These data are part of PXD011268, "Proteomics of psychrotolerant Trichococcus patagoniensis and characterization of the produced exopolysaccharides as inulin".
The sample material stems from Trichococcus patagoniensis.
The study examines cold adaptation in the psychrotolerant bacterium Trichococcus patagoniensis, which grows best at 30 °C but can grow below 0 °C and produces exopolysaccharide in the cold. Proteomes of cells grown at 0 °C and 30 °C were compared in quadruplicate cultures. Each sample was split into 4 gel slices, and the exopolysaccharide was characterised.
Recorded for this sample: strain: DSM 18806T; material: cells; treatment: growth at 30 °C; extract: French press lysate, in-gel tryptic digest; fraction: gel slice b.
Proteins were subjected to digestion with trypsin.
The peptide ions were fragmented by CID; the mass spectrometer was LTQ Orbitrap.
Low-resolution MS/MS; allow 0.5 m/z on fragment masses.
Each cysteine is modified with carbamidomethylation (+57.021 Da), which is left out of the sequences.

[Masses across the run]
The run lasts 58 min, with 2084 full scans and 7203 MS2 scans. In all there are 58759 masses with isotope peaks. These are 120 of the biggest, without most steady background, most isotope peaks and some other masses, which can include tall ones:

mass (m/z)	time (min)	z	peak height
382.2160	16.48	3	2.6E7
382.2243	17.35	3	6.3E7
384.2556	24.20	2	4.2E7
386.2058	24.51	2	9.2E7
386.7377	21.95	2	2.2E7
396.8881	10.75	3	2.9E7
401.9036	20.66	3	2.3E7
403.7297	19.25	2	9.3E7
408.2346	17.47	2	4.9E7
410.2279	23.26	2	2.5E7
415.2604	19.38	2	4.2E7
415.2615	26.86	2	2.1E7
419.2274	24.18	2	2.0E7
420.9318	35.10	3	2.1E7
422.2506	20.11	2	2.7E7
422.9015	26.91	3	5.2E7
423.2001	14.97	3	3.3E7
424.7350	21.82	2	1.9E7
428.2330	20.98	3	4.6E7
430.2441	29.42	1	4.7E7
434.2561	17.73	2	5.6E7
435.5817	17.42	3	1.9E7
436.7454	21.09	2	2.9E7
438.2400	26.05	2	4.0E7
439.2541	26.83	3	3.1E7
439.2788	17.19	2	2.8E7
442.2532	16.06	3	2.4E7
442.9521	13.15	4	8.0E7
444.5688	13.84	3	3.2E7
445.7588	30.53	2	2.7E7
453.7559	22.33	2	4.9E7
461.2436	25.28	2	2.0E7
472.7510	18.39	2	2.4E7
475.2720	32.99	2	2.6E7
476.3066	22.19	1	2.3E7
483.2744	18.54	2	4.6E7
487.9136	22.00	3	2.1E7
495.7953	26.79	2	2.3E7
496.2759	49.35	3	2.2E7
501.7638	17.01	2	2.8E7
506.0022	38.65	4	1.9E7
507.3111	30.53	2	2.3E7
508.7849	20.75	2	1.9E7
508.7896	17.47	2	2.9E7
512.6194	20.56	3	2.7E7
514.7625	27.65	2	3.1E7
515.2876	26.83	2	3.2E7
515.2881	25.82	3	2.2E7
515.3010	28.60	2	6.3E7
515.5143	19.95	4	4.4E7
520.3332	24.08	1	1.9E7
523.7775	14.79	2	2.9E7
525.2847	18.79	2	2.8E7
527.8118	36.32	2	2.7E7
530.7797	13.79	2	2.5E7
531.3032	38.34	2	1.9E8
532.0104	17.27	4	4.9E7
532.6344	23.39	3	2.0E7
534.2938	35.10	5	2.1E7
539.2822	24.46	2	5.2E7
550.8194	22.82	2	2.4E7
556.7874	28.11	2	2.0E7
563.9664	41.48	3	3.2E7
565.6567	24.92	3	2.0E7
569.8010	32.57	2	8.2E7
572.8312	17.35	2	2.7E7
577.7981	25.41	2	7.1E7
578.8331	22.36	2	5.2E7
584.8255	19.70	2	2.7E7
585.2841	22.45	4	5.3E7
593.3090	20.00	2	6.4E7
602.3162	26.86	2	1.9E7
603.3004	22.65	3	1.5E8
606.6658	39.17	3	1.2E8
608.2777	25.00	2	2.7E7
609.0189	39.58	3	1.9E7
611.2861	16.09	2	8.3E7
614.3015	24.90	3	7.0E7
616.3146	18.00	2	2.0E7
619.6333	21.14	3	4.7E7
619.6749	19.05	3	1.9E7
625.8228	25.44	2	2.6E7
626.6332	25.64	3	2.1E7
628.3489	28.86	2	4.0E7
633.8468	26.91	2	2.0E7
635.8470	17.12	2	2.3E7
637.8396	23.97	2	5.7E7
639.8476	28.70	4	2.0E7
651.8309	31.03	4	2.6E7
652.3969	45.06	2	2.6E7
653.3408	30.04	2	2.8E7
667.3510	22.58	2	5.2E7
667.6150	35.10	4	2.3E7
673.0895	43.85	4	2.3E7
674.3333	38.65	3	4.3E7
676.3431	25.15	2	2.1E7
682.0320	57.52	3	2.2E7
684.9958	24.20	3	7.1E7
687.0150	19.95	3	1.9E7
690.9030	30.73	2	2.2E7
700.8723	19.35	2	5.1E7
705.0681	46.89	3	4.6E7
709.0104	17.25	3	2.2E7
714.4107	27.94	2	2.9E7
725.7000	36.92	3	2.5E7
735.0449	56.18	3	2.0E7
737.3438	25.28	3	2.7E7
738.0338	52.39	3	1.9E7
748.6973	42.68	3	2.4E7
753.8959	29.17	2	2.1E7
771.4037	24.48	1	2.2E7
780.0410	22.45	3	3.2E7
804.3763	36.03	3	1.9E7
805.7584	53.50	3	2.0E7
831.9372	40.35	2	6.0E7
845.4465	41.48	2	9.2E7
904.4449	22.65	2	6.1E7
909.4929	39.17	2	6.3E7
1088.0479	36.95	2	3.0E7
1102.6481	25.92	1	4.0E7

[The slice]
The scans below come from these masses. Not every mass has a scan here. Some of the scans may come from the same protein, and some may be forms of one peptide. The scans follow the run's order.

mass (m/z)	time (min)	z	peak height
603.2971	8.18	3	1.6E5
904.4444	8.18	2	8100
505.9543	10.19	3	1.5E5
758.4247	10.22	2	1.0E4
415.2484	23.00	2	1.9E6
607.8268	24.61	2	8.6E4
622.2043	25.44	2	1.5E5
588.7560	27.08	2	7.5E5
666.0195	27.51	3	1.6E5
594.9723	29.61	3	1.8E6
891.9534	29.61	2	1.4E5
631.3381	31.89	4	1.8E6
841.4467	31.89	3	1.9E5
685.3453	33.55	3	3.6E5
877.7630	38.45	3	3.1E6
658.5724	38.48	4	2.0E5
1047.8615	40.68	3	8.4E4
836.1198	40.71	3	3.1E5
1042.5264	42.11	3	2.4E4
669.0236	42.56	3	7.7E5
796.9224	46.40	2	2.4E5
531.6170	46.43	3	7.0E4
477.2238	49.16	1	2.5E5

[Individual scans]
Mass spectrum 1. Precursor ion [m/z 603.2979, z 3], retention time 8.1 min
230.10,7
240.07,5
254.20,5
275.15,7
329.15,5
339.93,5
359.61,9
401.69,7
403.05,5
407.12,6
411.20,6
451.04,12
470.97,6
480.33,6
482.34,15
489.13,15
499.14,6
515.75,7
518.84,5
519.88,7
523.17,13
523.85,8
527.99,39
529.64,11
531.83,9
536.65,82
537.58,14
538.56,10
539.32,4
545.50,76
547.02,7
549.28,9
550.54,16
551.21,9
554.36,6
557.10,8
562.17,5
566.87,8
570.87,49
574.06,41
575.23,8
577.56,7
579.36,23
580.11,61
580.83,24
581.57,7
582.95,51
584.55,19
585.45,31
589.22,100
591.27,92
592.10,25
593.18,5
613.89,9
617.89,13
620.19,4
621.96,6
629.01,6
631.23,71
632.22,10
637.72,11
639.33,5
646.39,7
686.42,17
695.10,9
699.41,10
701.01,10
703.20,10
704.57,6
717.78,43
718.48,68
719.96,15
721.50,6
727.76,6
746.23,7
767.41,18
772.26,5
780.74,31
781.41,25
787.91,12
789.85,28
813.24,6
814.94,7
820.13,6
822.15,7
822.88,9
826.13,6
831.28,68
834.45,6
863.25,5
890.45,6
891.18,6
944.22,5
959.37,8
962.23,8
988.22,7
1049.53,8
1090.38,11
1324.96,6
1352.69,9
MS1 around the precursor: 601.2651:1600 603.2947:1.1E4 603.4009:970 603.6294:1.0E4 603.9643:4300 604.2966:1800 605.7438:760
Likeliest peptide: TQSEKSTAGSLSGGNQQK
Estimated confidence: 99%
Lower-ranked matches: nothing close
Matched peaks: 230.10 (b2), 275.15 (y2), 359.61 (y7^2), 403.05 (y3), 489.13 (b10^2), 499.14 (y4-H2O), 523.85 (y11^2), 536.65 (b11-H2O^2), 545.50 (b11^2), 580.11 (b12-H2O^2), 589.22 (b12^2), 617.89 (y13^2 or b13^2), 631.23 (y6), 632.22 (y6 isotope), 637.72 (b14-NH3^2 or b14-H2O^2), 646.39 (b14^2), 703.20 (b15^2), 718.48 (y7), 746.23 (y15^2), 767.41 (b16^2), 789.85 (y16^2), 813.24 (y8-H2O), 831.28 (y8), 890.45 (b9), 959.37 (b10-H2O), 1090.38 (b11)

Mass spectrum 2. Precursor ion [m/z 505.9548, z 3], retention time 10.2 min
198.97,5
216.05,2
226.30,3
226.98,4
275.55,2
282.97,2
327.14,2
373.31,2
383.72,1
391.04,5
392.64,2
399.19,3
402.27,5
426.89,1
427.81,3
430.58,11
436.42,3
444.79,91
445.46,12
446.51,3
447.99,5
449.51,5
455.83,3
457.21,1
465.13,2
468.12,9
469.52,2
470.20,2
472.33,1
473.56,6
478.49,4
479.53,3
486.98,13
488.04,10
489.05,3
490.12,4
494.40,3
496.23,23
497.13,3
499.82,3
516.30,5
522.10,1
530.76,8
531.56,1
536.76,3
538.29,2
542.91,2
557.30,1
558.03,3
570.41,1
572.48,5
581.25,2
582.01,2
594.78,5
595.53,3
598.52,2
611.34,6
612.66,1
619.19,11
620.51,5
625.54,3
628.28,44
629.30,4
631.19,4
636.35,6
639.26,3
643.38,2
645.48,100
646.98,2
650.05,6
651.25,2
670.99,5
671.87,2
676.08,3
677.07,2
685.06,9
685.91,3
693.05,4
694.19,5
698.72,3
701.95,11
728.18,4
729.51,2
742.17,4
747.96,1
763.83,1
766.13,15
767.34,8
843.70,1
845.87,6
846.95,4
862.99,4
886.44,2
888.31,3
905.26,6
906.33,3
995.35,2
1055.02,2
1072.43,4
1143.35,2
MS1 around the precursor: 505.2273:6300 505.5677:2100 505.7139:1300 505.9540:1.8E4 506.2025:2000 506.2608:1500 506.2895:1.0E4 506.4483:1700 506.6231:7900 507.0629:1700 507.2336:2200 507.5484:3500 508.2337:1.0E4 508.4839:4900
Likeliest peptide: IITKGDNRSEAIAK
Estimated confidence: 99%
Lower-ranked matches: nothing close
Matched peaks: 402.27 (y4), 430.58 (y12^3), 444.79 (y8^2), 496.23 (b5-NH3), 497.13 (b5-NH3 isotope), 530.76 (y10^2), 594.78 (y11^2), 628.28 (b6), 629.30 (b6 isotope), 645.48 (y12^2), 701.95 (y13^2)

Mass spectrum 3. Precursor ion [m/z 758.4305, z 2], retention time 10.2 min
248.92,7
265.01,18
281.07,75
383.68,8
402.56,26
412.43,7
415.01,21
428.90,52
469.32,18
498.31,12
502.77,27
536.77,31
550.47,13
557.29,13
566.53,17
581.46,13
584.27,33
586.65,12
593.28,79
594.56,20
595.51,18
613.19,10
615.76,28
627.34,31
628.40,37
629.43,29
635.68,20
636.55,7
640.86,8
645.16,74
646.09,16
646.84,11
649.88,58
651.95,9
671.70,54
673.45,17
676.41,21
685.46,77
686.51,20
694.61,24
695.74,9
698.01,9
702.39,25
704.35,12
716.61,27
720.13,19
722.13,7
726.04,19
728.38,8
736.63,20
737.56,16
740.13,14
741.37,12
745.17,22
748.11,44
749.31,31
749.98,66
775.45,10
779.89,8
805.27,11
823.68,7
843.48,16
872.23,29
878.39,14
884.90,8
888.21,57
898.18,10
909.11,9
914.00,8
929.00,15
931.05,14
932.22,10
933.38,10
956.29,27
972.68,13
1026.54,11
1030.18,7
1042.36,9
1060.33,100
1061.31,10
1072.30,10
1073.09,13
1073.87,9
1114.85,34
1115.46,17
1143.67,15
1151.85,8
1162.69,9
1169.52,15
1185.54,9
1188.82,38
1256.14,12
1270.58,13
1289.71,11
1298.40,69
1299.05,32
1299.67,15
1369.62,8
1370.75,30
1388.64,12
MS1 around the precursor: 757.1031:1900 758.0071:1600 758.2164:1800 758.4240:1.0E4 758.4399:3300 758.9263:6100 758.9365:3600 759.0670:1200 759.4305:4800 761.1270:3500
Likeliest peptide: IITKGDNRSEAIAK
Estimated confidence: 99%
Lower-ranked matches: nothing close
Matched peaks: 628.40 (b6), 640.86 (b12-H2O^2), 649.88 (b12^2), 685.46 (b13^2), 888.21 (y8), 1060.33 (y10), 1061.31 (y10 isotope), 1114.85 (b10), 1185.54 (b11), 1188.82 (y11), 1289.71 (y12), 1369.62 (b13)

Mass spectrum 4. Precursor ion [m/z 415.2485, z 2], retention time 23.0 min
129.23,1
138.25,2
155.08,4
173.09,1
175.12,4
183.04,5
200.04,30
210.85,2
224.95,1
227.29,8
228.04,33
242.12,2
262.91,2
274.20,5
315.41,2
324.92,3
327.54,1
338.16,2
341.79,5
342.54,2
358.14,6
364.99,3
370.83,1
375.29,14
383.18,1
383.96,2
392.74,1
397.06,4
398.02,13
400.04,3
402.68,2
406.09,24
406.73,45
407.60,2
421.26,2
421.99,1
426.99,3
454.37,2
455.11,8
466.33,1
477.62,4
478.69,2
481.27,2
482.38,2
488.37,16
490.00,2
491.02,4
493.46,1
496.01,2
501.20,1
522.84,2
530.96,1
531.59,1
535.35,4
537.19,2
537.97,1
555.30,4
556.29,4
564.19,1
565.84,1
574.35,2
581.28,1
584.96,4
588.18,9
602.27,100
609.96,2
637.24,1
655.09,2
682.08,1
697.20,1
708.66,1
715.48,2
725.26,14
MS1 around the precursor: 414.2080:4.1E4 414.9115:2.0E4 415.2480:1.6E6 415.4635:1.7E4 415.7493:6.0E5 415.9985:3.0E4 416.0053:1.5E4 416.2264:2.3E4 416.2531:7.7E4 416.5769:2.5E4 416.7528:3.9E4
Likeliest peptide: NLNLTVR
Estimated confidence: 99%
Lower-ranked matches: nothing close
Matched peaks: 175.12 (y1), 200.04 (a2), 228.04 (b2), 274.20 (y2), 375.29 (y3), 406.09 (p-H2O^2), 455.11 (b4), 488.37 (y4), 602.27 (y5)

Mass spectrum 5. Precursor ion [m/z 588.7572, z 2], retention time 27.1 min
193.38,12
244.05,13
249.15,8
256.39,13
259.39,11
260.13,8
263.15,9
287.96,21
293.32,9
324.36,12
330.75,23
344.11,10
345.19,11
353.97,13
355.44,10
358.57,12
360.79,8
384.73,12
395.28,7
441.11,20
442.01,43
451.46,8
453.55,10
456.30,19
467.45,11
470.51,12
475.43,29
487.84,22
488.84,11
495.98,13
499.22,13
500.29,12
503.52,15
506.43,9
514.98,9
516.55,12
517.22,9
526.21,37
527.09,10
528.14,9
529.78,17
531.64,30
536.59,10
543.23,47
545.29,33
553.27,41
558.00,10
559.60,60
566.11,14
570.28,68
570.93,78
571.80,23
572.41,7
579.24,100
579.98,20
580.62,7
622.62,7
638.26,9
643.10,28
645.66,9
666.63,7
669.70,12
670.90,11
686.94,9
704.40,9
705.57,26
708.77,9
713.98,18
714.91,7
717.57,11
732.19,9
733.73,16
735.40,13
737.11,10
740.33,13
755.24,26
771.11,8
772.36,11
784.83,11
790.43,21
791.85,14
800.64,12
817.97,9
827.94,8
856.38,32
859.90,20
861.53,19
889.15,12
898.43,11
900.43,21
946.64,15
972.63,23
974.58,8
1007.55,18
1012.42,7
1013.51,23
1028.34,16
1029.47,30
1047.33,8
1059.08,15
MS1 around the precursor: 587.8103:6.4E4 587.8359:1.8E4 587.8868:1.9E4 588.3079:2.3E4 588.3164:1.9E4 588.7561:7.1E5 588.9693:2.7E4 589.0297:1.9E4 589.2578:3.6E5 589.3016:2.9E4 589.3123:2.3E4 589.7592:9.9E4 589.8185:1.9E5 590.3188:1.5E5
Likeliest peptide: TWAPEEEESV
Estimated confidence: 40%
Lower-ranked matches: nothing close
Matched peaks: 260.13 (a2), 287.96 (b2), 456.30 (b4), 579.98 (p-H2O^2)

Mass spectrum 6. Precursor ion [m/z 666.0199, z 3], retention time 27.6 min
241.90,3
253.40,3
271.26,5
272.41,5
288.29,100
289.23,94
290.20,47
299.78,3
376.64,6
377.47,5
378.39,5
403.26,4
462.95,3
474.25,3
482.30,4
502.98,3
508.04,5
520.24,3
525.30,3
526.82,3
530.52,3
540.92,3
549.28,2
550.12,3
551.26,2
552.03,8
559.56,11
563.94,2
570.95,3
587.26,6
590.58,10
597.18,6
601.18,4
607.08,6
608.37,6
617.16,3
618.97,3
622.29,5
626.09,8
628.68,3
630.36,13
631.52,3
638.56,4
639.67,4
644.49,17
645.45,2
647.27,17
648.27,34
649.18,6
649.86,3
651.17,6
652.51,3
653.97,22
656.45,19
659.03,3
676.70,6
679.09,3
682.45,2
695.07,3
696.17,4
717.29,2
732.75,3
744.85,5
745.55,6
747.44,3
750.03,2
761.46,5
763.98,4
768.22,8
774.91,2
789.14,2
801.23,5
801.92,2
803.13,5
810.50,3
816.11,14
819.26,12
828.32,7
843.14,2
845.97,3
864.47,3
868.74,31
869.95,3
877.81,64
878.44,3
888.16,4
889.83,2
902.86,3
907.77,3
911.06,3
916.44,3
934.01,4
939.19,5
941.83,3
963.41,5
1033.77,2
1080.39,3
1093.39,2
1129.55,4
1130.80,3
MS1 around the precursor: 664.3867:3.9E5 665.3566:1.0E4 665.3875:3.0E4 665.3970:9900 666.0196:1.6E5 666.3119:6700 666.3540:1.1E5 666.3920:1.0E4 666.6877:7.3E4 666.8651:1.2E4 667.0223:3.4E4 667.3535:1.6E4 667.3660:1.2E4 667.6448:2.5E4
Likeliest peptide: IQVEHPVTEM[Oxidation]ATGIDIVK
Estimated confidence: 99%
Lower-ranked matches: nothing close
Matched peaks: 474.25 (y4), 587.26 (y5), 590.58 (b10^2), 626.09 (b11^2), 644.49 (y6), 645.45 (y6 isotope), 647.27 (y12^2), 816.11 (y8), 819.26 (b15^2), 877.81 (y16^2), 963.41 (y9)

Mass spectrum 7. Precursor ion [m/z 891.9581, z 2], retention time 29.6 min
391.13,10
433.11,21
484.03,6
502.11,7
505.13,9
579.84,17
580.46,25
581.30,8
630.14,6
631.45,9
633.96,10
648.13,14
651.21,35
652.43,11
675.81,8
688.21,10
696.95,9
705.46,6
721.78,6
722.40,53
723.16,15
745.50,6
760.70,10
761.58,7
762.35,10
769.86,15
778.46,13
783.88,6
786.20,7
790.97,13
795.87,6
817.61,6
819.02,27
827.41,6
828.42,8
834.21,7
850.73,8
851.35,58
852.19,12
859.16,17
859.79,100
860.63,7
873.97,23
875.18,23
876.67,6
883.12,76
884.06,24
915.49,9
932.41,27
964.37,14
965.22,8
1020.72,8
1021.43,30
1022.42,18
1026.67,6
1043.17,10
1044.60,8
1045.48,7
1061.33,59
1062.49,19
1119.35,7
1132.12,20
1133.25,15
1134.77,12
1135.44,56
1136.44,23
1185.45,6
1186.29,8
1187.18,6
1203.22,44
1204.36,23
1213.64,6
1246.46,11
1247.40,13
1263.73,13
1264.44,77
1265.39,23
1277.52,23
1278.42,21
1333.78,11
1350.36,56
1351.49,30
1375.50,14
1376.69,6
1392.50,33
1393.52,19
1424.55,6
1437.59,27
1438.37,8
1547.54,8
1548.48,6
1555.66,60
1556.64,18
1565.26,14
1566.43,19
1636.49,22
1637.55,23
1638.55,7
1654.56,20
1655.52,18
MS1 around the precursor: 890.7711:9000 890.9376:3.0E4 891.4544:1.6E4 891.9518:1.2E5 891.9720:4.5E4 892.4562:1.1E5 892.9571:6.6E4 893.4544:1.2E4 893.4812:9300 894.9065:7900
Likeliest peptide: KVYQENGLEAAFSQAK
Estimated confidence: 99%
Lower-ranked matches: nothing close
Matched peaks: 391.13 (b3), 433.11 (y4), 502.11 (b4-NH3), 630.14 (b5-H2O), 648.13 (b5), 651.21 (y6), 696.95 (y13^2), 722.40 (y7), 762.35 (b6), 778.46 (y14^2), 834.21 (y8-NH3), 851.35 (y8), 852.19 (y8 isotope), 883.12 (p-H2O^2), 932.41 (b8), 964.37 (y9), 965.22 (y9 isotope), 1021.43 (y10), 1022.42 (y10 isotope), 1061.33 (b9), 1062.49 (b9 isotope), 1135.44 (y11), 1136.44 (y11 isotope), 1185.45 (b11-H2O), 1246.46 (y12-H2O), 1247.40 (y12-NH3), 1264.44 (y12), 1265.39 (y12 isotope), 1350.36 (b12), 1351.49 (b12 isotope), 1375.50 (y13-NH3), 1376.69 (y13-NH3 isotope), 1392.50 (y13), 1393.52 (y13 isotope), 1437.59 (b13), 1547.54 (b14-H2O), 1555.66 (y14), 1556.64 (y14 isotope), 1654.56 (y15), 1655.52 (y15 isotope)

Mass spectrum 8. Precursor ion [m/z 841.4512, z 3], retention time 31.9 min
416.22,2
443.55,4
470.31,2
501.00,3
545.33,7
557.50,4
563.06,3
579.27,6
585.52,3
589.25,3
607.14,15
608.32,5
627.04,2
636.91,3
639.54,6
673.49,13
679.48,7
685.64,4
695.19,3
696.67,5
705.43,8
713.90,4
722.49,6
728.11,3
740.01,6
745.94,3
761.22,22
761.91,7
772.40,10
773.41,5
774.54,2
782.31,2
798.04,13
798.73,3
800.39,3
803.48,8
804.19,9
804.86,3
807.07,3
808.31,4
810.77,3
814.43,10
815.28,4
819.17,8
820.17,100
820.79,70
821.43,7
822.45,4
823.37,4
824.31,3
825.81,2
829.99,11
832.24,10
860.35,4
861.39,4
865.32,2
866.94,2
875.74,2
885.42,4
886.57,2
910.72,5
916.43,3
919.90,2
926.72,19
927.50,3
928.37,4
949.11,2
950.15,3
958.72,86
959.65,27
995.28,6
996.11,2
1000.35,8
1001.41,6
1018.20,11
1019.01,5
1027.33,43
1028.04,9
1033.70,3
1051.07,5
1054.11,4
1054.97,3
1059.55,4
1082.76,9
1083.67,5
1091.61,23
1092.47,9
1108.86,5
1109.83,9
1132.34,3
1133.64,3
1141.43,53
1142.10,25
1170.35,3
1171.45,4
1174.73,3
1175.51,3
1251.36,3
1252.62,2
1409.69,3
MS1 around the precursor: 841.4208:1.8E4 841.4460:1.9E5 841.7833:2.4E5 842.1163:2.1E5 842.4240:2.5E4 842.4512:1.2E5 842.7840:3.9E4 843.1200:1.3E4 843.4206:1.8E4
Likeliest peptide: IQVEHPVTEM[Oxidation]ATGIDIVKEQLR
Estimated confidence: 99%
Lower-ranked matches: nothing close
Matched peaks: 416.22 (y3), 470.31 (b4), 545.33 (y4), 607.14 (b5 or y16^3), 673.49 (y5), 761.22 (y20^3), 772.40 (y6), 773.41 (y6 isotope), 798.04 (y21-H2O^3 or y21-NH3^3), 803.48 (b7), 885.42 (y7), 886.57 (y7 isotope), 958.72 (y17^2), 1000.35 (y8), 1001.41 (y8 isotope), 1018.20 (y18-H2O^2), 1027.33 (y18^2), 1082.76 (y19-H2O^2), 1091.61 (y19^2), 1141.43 (y20^2), 1409.69 (b13)

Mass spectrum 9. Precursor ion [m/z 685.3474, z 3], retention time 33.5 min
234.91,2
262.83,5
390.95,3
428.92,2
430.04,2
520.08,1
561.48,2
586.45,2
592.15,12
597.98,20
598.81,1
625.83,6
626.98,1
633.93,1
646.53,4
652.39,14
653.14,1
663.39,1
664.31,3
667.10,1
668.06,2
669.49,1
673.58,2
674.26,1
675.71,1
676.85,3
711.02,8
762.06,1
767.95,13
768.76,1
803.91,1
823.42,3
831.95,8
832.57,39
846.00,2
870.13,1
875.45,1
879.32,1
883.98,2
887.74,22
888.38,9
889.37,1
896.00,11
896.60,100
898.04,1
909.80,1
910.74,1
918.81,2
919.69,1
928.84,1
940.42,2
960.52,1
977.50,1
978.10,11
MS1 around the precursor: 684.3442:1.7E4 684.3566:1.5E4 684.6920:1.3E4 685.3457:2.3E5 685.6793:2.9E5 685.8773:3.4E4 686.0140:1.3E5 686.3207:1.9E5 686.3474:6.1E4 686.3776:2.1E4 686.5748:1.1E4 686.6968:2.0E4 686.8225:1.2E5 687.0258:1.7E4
Likeliest peptide: VYQENGLEAAFSQAKAEAK
Estimated confidence: 99%
Lower-ranked matches: nothing close
Matched peaks: 234.91 (a2), 262.83 (b2), 390.95 (b3), 561.48 (y11^2), 592.15 (y17-H2O^3 or y17-NH3^3), 597.98 (y17^3), 625.83 (y12^2), 652.39 (y18^3), 711.02 (y14^2), 767.95 (y15^2), 823.42 (y16-H2O^2), 832.57 (y16^2), 887.74 (y17-NH3^2 or y17-H2O^2), 896.60 (y17^2), 918.81 (b17^2), 978.10 (y18^2)

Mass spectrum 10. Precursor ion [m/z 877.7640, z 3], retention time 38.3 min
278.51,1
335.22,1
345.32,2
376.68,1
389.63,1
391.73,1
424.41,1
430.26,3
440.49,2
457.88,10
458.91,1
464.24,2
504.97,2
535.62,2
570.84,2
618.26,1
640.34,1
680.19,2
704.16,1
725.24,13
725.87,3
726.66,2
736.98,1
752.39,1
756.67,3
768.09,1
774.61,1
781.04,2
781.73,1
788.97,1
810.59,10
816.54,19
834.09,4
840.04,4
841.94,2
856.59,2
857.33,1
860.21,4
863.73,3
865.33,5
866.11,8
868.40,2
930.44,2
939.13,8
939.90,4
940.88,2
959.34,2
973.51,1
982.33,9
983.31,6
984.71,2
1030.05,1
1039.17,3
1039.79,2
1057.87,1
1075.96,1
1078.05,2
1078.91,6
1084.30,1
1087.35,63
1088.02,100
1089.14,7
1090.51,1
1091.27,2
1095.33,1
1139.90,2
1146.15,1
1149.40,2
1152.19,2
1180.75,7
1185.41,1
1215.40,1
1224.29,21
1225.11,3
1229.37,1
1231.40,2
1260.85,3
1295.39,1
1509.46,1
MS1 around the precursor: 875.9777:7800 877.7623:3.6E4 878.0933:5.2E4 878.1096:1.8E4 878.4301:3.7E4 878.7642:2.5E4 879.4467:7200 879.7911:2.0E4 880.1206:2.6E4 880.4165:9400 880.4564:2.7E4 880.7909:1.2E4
Likeliest peptide: IASGEPLSFTQDEVAITGHTIECR
Estimated confidence: 99%
Lower-ranked matches: nothing close
Matched peaks: 430.26 (a5), 457.88 (b5), 458.91 (b5 isotope), 810.59 (y22-H2O^3), 816.54 (y22^3), 865.33 (y15^2), 939.13 (y16^2), 982.33 (y17^2), 1039.17 (y18^2), 1088.02 (y19^2), 1152.19 (y20^2), 1180.75 (y21^2), 1224.29 (y22^2)

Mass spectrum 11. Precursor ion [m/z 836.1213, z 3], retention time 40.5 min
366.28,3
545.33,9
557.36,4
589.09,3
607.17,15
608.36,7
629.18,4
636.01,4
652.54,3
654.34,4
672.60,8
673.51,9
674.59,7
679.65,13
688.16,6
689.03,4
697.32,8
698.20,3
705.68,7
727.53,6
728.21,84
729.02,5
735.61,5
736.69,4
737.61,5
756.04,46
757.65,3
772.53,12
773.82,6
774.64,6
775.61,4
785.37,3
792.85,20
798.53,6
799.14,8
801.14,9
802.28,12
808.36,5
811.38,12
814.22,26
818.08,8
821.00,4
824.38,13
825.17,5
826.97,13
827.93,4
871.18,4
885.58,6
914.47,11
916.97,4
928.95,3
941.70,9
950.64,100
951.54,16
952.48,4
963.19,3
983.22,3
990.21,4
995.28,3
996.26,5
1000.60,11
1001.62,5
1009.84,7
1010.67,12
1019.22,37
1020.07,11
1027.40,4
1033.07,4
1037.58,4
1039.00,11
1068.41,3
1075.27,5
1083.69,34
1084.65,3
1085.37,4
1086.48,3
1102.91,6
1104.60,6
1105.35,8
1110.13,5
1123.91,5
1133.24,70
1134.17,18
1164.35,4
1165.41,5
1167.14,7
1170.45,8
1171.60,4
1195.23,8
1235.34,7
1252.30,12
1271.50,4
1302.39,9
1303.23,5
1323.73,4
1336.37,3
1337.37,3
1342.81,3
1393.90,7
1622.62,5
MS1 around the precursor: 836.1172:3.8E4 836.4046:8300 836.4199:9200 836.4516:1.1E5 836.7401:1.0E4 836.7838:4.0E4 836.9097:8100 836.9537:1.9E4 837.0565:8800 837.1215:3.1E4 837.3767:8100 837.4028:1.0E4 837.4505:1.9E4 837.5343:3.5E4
Against scan 8, this peptide measures about 15.99 Da lighter. Shared peaks include scan 8's y4, y5, y6, y7 and y8. Shifted by that mass, divided by the ion's charge: scan 8's b13 to 1393.90, y17^2 to 950.64, y18^2 to 1019.22, y19^2 to 1083.69, y20^2 to 1133.24.
Likeliest peptide: IQVEHPVTEMATGIDIVKEQLR
Estimated confidence: 99%
Lower-ranked matches: nothing close
Matched peaks: 545.33 (y4), 607.17 (b5), 608.36 (b5 isotope), 673.51 (y5), 697.32 (b13^2), 737.61 (y13^2), 756.04 (y20^3), 772.53 (y6), 802.28 (y14^2 or b15-H2O^2), 811.38 (b15^2), 885.58 (y7), 941.70 (y17-H2O^2), 950.64 (y17^2), 1000.60 (y8), 1001.62 (y8 isotope), 1019.22 (y18^2), 1083.69 (y19^2), 1110.13 (b20^2), 1133.24 (y20^2), 1170.45 (y10), 1171.60 (y10 isotope), 1342.81 (y12), 1393.90 (b13)

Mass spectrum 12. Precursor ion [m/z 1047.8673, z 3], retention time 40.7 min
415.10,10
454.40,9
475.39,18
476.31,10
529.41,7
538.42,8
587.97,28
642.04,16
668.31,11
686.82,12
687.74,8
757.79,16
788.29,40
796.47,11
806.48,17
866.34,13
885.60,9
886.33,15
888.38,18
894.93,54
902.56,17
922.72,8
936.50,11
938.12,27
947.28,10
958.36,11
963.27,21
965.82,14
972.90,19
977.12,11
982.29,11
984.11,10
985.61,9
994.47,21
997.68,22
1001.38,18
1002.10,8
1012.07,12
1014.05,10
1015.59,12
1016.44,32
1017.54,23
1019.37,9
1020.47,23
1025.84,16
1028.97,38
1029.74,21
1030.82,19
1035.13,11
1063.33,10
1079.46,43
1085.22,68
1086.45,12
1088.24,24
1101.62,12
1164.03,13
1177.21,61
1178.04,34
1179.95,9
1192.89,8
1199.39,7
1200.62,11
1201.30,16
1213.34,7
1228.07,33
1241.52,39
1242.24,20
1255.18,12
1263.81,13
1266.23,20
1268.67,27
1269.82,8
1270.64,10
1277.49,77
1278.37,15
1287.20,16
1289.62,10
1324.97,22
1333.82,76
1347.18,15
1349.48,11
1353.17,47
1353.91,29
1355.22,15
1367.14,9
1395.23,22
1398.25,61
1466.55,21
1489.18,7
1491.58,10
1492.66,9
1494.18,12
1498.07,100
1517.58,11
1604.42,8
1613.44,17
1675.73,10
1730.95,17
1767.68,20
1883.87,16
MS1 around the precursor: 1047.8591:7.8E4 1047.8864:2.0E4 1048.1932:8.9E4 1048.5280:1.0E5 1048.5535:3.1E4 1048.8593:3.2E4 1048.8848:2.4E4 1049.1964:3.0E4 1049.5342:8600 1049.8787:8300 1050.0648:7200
Likeliest peptide: KTM[Oxidation]IAAGVPVTPGSEGYISSYEEAVLQAEK
Estimated confidence: 99%
Lower-ranked matches: nothing close
Matched peaks: 587.97 (y5), 788.29 (b8), 894.93 (b18^2), 938.12 (b19^2), 972.90 (b20-H2O^2), 982.29 (b20^2), 1016.44 (y9), 1017.54 (y9 isotope), 1028.97 (y19^2), 1063.33 (b21^2), 1079.46 (y20^2), 1085.22 (b11), 1177.21 (y22^2), 1192.89 (b23^2), 1228.07 (b24^2), 1266.23 (y11), 1277.49 (b25^2), 1324.97 (b26-H2O^2), 1333.82 (b26^2), 1353.17 (y12), 1398.25 (b27^2), 1466.55 (y13), 1489.18 (b29-H2O^2), 1498.07 (b29^2), 1675.73 (b17)

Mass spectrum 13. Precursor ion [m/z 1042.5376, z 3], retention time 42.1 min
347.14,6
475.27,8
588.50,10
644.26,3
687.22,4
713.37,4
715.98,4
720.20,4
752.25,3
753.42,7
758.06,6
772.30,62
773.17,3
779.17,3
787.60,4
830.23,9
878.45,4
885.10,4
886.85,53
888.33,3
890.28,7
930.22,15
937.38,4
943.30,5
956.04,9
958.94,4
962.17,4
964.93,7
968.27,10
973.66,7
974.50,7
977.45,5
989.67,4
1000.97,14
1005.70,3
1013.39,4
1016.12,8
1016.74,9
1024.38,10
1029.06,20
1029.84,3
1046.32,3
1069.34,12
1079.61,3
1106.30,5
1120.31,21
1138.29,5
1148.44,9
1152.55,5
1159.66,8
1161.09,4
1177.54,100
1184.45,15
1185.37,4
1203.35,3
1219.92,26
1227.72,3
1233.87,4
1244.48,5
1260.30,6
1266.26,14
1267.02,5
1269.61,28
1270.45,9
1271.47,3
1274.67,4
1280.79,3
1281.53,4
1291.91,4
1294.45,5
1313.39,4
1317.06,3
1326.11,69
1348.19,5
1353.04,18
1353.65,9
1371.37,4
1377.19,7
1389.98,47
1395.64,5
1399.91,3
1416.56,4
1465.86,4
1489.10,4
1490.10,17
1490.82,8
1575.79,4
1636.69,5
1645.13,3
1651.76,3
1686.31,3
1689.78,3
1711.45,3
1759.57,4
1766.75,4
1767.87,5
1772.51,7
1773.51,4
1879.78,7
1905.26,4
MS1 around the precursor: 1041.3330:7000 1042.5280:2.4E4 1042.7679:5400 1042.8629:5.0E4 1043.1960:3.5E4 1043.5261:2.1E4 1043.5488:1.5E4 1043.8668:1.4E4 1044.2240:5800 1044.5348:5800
Compared with scan 12, this peptide measures about 15.99 Da lighter. The peaks in common include that scan's y9, y11, y12, y19^2, y20^2 and y22^2. Moved by the same mass, divided by the ion's charge: that scan's b8 to 772.30, b11 to 1069.34, b18^2 to 886.85, b19^2 to 930.22, b23^2 to 1184.45.
Likeliest peptide: KTMIAAGVPVTPGSEGYISSYEEAVLQAEK
Estimated confidence: 99%
Lower-ranked matches: nothing close
Matched peaks: 347.14 (y3), 475.27 (y4), 588.50 (y5), 687.22 (y6), 772.30 (b8), 773.17 (b8 isotope), 830.23 (b17^2), 886.85 (b18^2), 930.22 (b19^2), 968.27 (b10), 1016.12 (y9), 1029.06 (y19^2), 1069.34 (b11), 1079.61 (y20^2), 1120.31 (b22^2 or y21-H2O^2), 1148.44 (b12-H2O), 1177.54 (y22^2), 1184.45 (b23^2), 1219.92 (b24^2), 1266.26 (y11), 1269.61 (b25^2), 1326.11 (b26^2), 1353.65 (y12), 1389.98 (b27^2), 1490.10 (b29^2 or y29-H2O^2)

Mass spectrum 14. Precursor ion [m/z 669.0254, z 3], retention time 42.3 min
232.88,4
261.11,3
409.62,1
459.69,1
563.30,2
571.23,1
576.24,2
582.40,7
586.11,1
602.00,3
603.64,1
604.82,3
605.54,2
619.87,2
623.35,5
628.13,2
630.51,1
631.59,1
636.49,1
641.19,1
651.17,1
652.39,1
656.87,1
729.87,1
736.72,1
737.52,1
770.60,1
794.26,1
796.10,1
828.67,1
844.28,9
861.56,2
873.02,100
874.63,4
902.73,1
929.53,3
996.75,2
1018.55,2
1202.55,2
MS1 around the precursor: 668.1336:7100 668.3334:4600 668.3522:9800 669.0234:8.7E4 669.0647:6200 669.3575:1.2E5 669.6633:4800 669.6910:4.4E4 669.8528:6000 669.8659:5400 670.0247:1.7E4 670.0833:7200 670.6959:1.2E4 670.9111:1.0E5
Likeliest peptide: FIGPSSTIIDLMGNKANAR
Estimated confidence: 90%
Lower-ranked matches: nothing close
Matched peaks: 261.11 (b2), 582.40 (y17^3), 602.00 (y11^2), 844.28 (y16^2 or y8-NH3), 873.02 (y17^2), 929.53 (y18^2)

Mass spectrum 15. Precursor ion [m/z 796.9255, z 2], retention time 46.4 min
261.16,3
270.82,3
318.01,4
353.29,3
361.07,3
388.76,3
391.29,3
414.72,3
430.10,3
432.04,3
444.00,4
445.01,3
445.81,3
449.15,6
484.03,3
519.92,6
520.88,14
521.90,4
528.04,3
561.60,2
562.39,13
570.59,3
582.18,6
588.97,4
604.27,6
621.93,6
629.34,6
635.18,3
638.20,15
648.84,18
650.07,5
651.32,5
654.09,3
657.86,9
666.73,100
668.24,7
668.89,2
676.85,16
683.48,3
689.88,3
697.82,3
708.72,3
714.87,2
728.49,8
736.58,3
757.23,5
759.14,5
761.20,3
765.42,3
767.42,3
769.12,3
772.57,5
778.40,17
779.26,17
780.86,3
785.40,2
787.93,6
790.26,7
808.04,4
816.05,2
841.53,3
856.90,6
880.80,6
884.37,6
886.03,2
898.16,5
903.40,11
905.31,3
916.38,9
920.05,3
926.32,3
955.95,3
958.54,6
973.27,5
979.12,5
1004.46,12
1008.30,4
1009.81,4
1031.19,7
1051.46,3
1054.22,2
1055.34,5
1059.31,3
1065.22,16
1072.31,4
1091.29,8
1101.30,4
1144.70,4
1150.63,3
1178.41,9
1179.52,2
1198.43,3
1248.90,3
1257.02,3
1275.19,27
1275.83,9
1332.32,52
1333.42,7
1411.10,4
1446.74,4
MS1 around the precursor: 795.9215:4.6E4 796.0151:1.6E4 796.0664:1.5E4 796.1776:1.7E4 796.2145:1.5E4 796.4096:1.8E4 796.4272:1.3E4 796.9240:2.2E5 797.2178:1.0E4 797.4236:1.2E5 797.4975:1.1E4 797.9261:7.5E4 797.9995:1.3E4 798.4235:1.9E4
Likeliest peptide: FIGPSSTIIDLMGNK
Estimated confidence: 99%
Lower-ranked matches: nothing close
Matched peaks: 432.04 (y4-NH3), 449.15 (y4), 484.03 (b5-H2O), 562.39 (y5), 588.97 (b6), 638.20 (y12^2), 657.86 (y13-H2O^2), 666.73 (y13^2), 676.85 (y6), 790.26 (y7), 903.40 (y8), 916.38 (b9), 1004.46 (y9), 1091.29 (y10), 1178.41 (y11), 1179.52 (y11 isotope), 1275.19 (y12 or b12), 1332.32 (y13), 1333.42 (y13 isotope)

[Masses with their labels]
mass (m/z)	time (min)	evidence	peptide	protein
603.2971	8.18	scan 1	TQSEKSTAGSLSGGNQQK	Nucleoside ABC transporter ATP-binding protein (A0A2T5ILF6)
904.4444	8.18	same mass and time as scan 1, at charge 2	TQSEKSTAGSLSGGNQQK	Nucleoside ABC transporter ATP-binding protein (A0A2T5ILF6)
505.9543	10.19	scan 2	IITKGDNRSEAIAK	Biotin carboxylase (A0A2T5IKF4)
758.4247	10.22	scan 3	IITKGDNRSEAIAK	Biotin carboxylase (A0A2T5IKF4)
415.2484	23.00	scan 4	NLNLTVR	Nucleoside ABC transporter ATP-binding protein (A0A2T5ILF6)
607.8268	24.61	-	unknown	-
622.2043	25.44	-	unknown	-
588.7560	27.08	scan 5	TWAPEEEESV (only a guess)	Biotin carboxylase (A0A2T5IKF4), if the peptide is right
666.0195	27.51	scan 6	IQVEHPVTEM[Oxidation]ATGIDIVK	Biotin carboxylase (A0A2T5IKF4)
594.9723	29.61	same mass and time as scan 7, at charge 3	KVYQENGLEAAFSQAK	Biotin carboxylase (A0A2T5IKF4)
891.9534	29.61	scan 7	KVYQENGLEAAFSQAK	Biotin carboxylase (A0A2T5IKF4)
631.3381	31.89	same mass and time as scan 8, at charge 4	IQVEHPVTEM[Oxidation]ATGIDIVKEQLR	Biotin carboxylase (A0A2T5IKF4)
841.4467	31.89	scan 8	IQVEHPVTEM[Oxidation]ATGIDIVKEQLR	Biotin carboxylase (A0A2T5IKF4)
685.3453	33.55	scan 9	VYQENGLEAAFSQAKAEAK	Biotin carboxylase (A0A2T5IKF4)
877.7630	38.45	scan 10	IASGEPLSFTQDEVAITGHTIECR	Biotin carboxylase (A0A2T5IKF4)
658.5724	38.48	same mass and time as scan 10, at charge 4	IASGEPLSFTQDEVAITGHTIECR	Biotin carboxylase (A0A2T5IKF4)
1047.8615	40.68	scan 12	KTM[Oxidation]IAAGVPVTPGSEGYISSYEEAVLQAEK	Biotin carboxylase (A0A2T5IKF4)
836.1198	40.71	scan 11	IQVEHPVTEMATGIDIVKEQLR	Biotin carboxylase (A0A2T5IKF4)
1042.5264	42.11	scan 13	KTMIAAGVPVTPGSEGYISSYEEAVLQAEK	Biotin carboxylase (A0A2T5IKF4)
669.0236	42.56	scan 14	FIGPSSTIIDLMGNKANAR	Biotin carboxylase (A0A2T5IKF4)
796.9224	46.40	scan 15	FIGPSSTIIDLMGNK	Biotin carboxylase (A0A2T5IKF4)
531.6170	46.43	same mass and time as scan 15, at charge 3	FIGPSSTIIDLMGNK	Biotin carboxylase (A0A2T5IKF4)
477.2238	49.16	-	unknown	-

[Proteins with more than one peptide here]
- Scans 1 and 4: 2 peptides of Nucleoside ABC transporter ATP-binding protein (C8U37_10729, A0A2T5ILF6). These scans cover residues 278-284 and 395-412 of its 524 residues.
- Scans 2, 3, 6, 7, 8, 9, 10, 11, 12, 13, 14 and 15: 9 peptides of Biotin carboxylase (C8U37_10971, A0A2T5IKF4). These scans cover residues 102-150, 170-189, 293-338 and 390-403 of its 458 residues. Scan 5 may belong here too.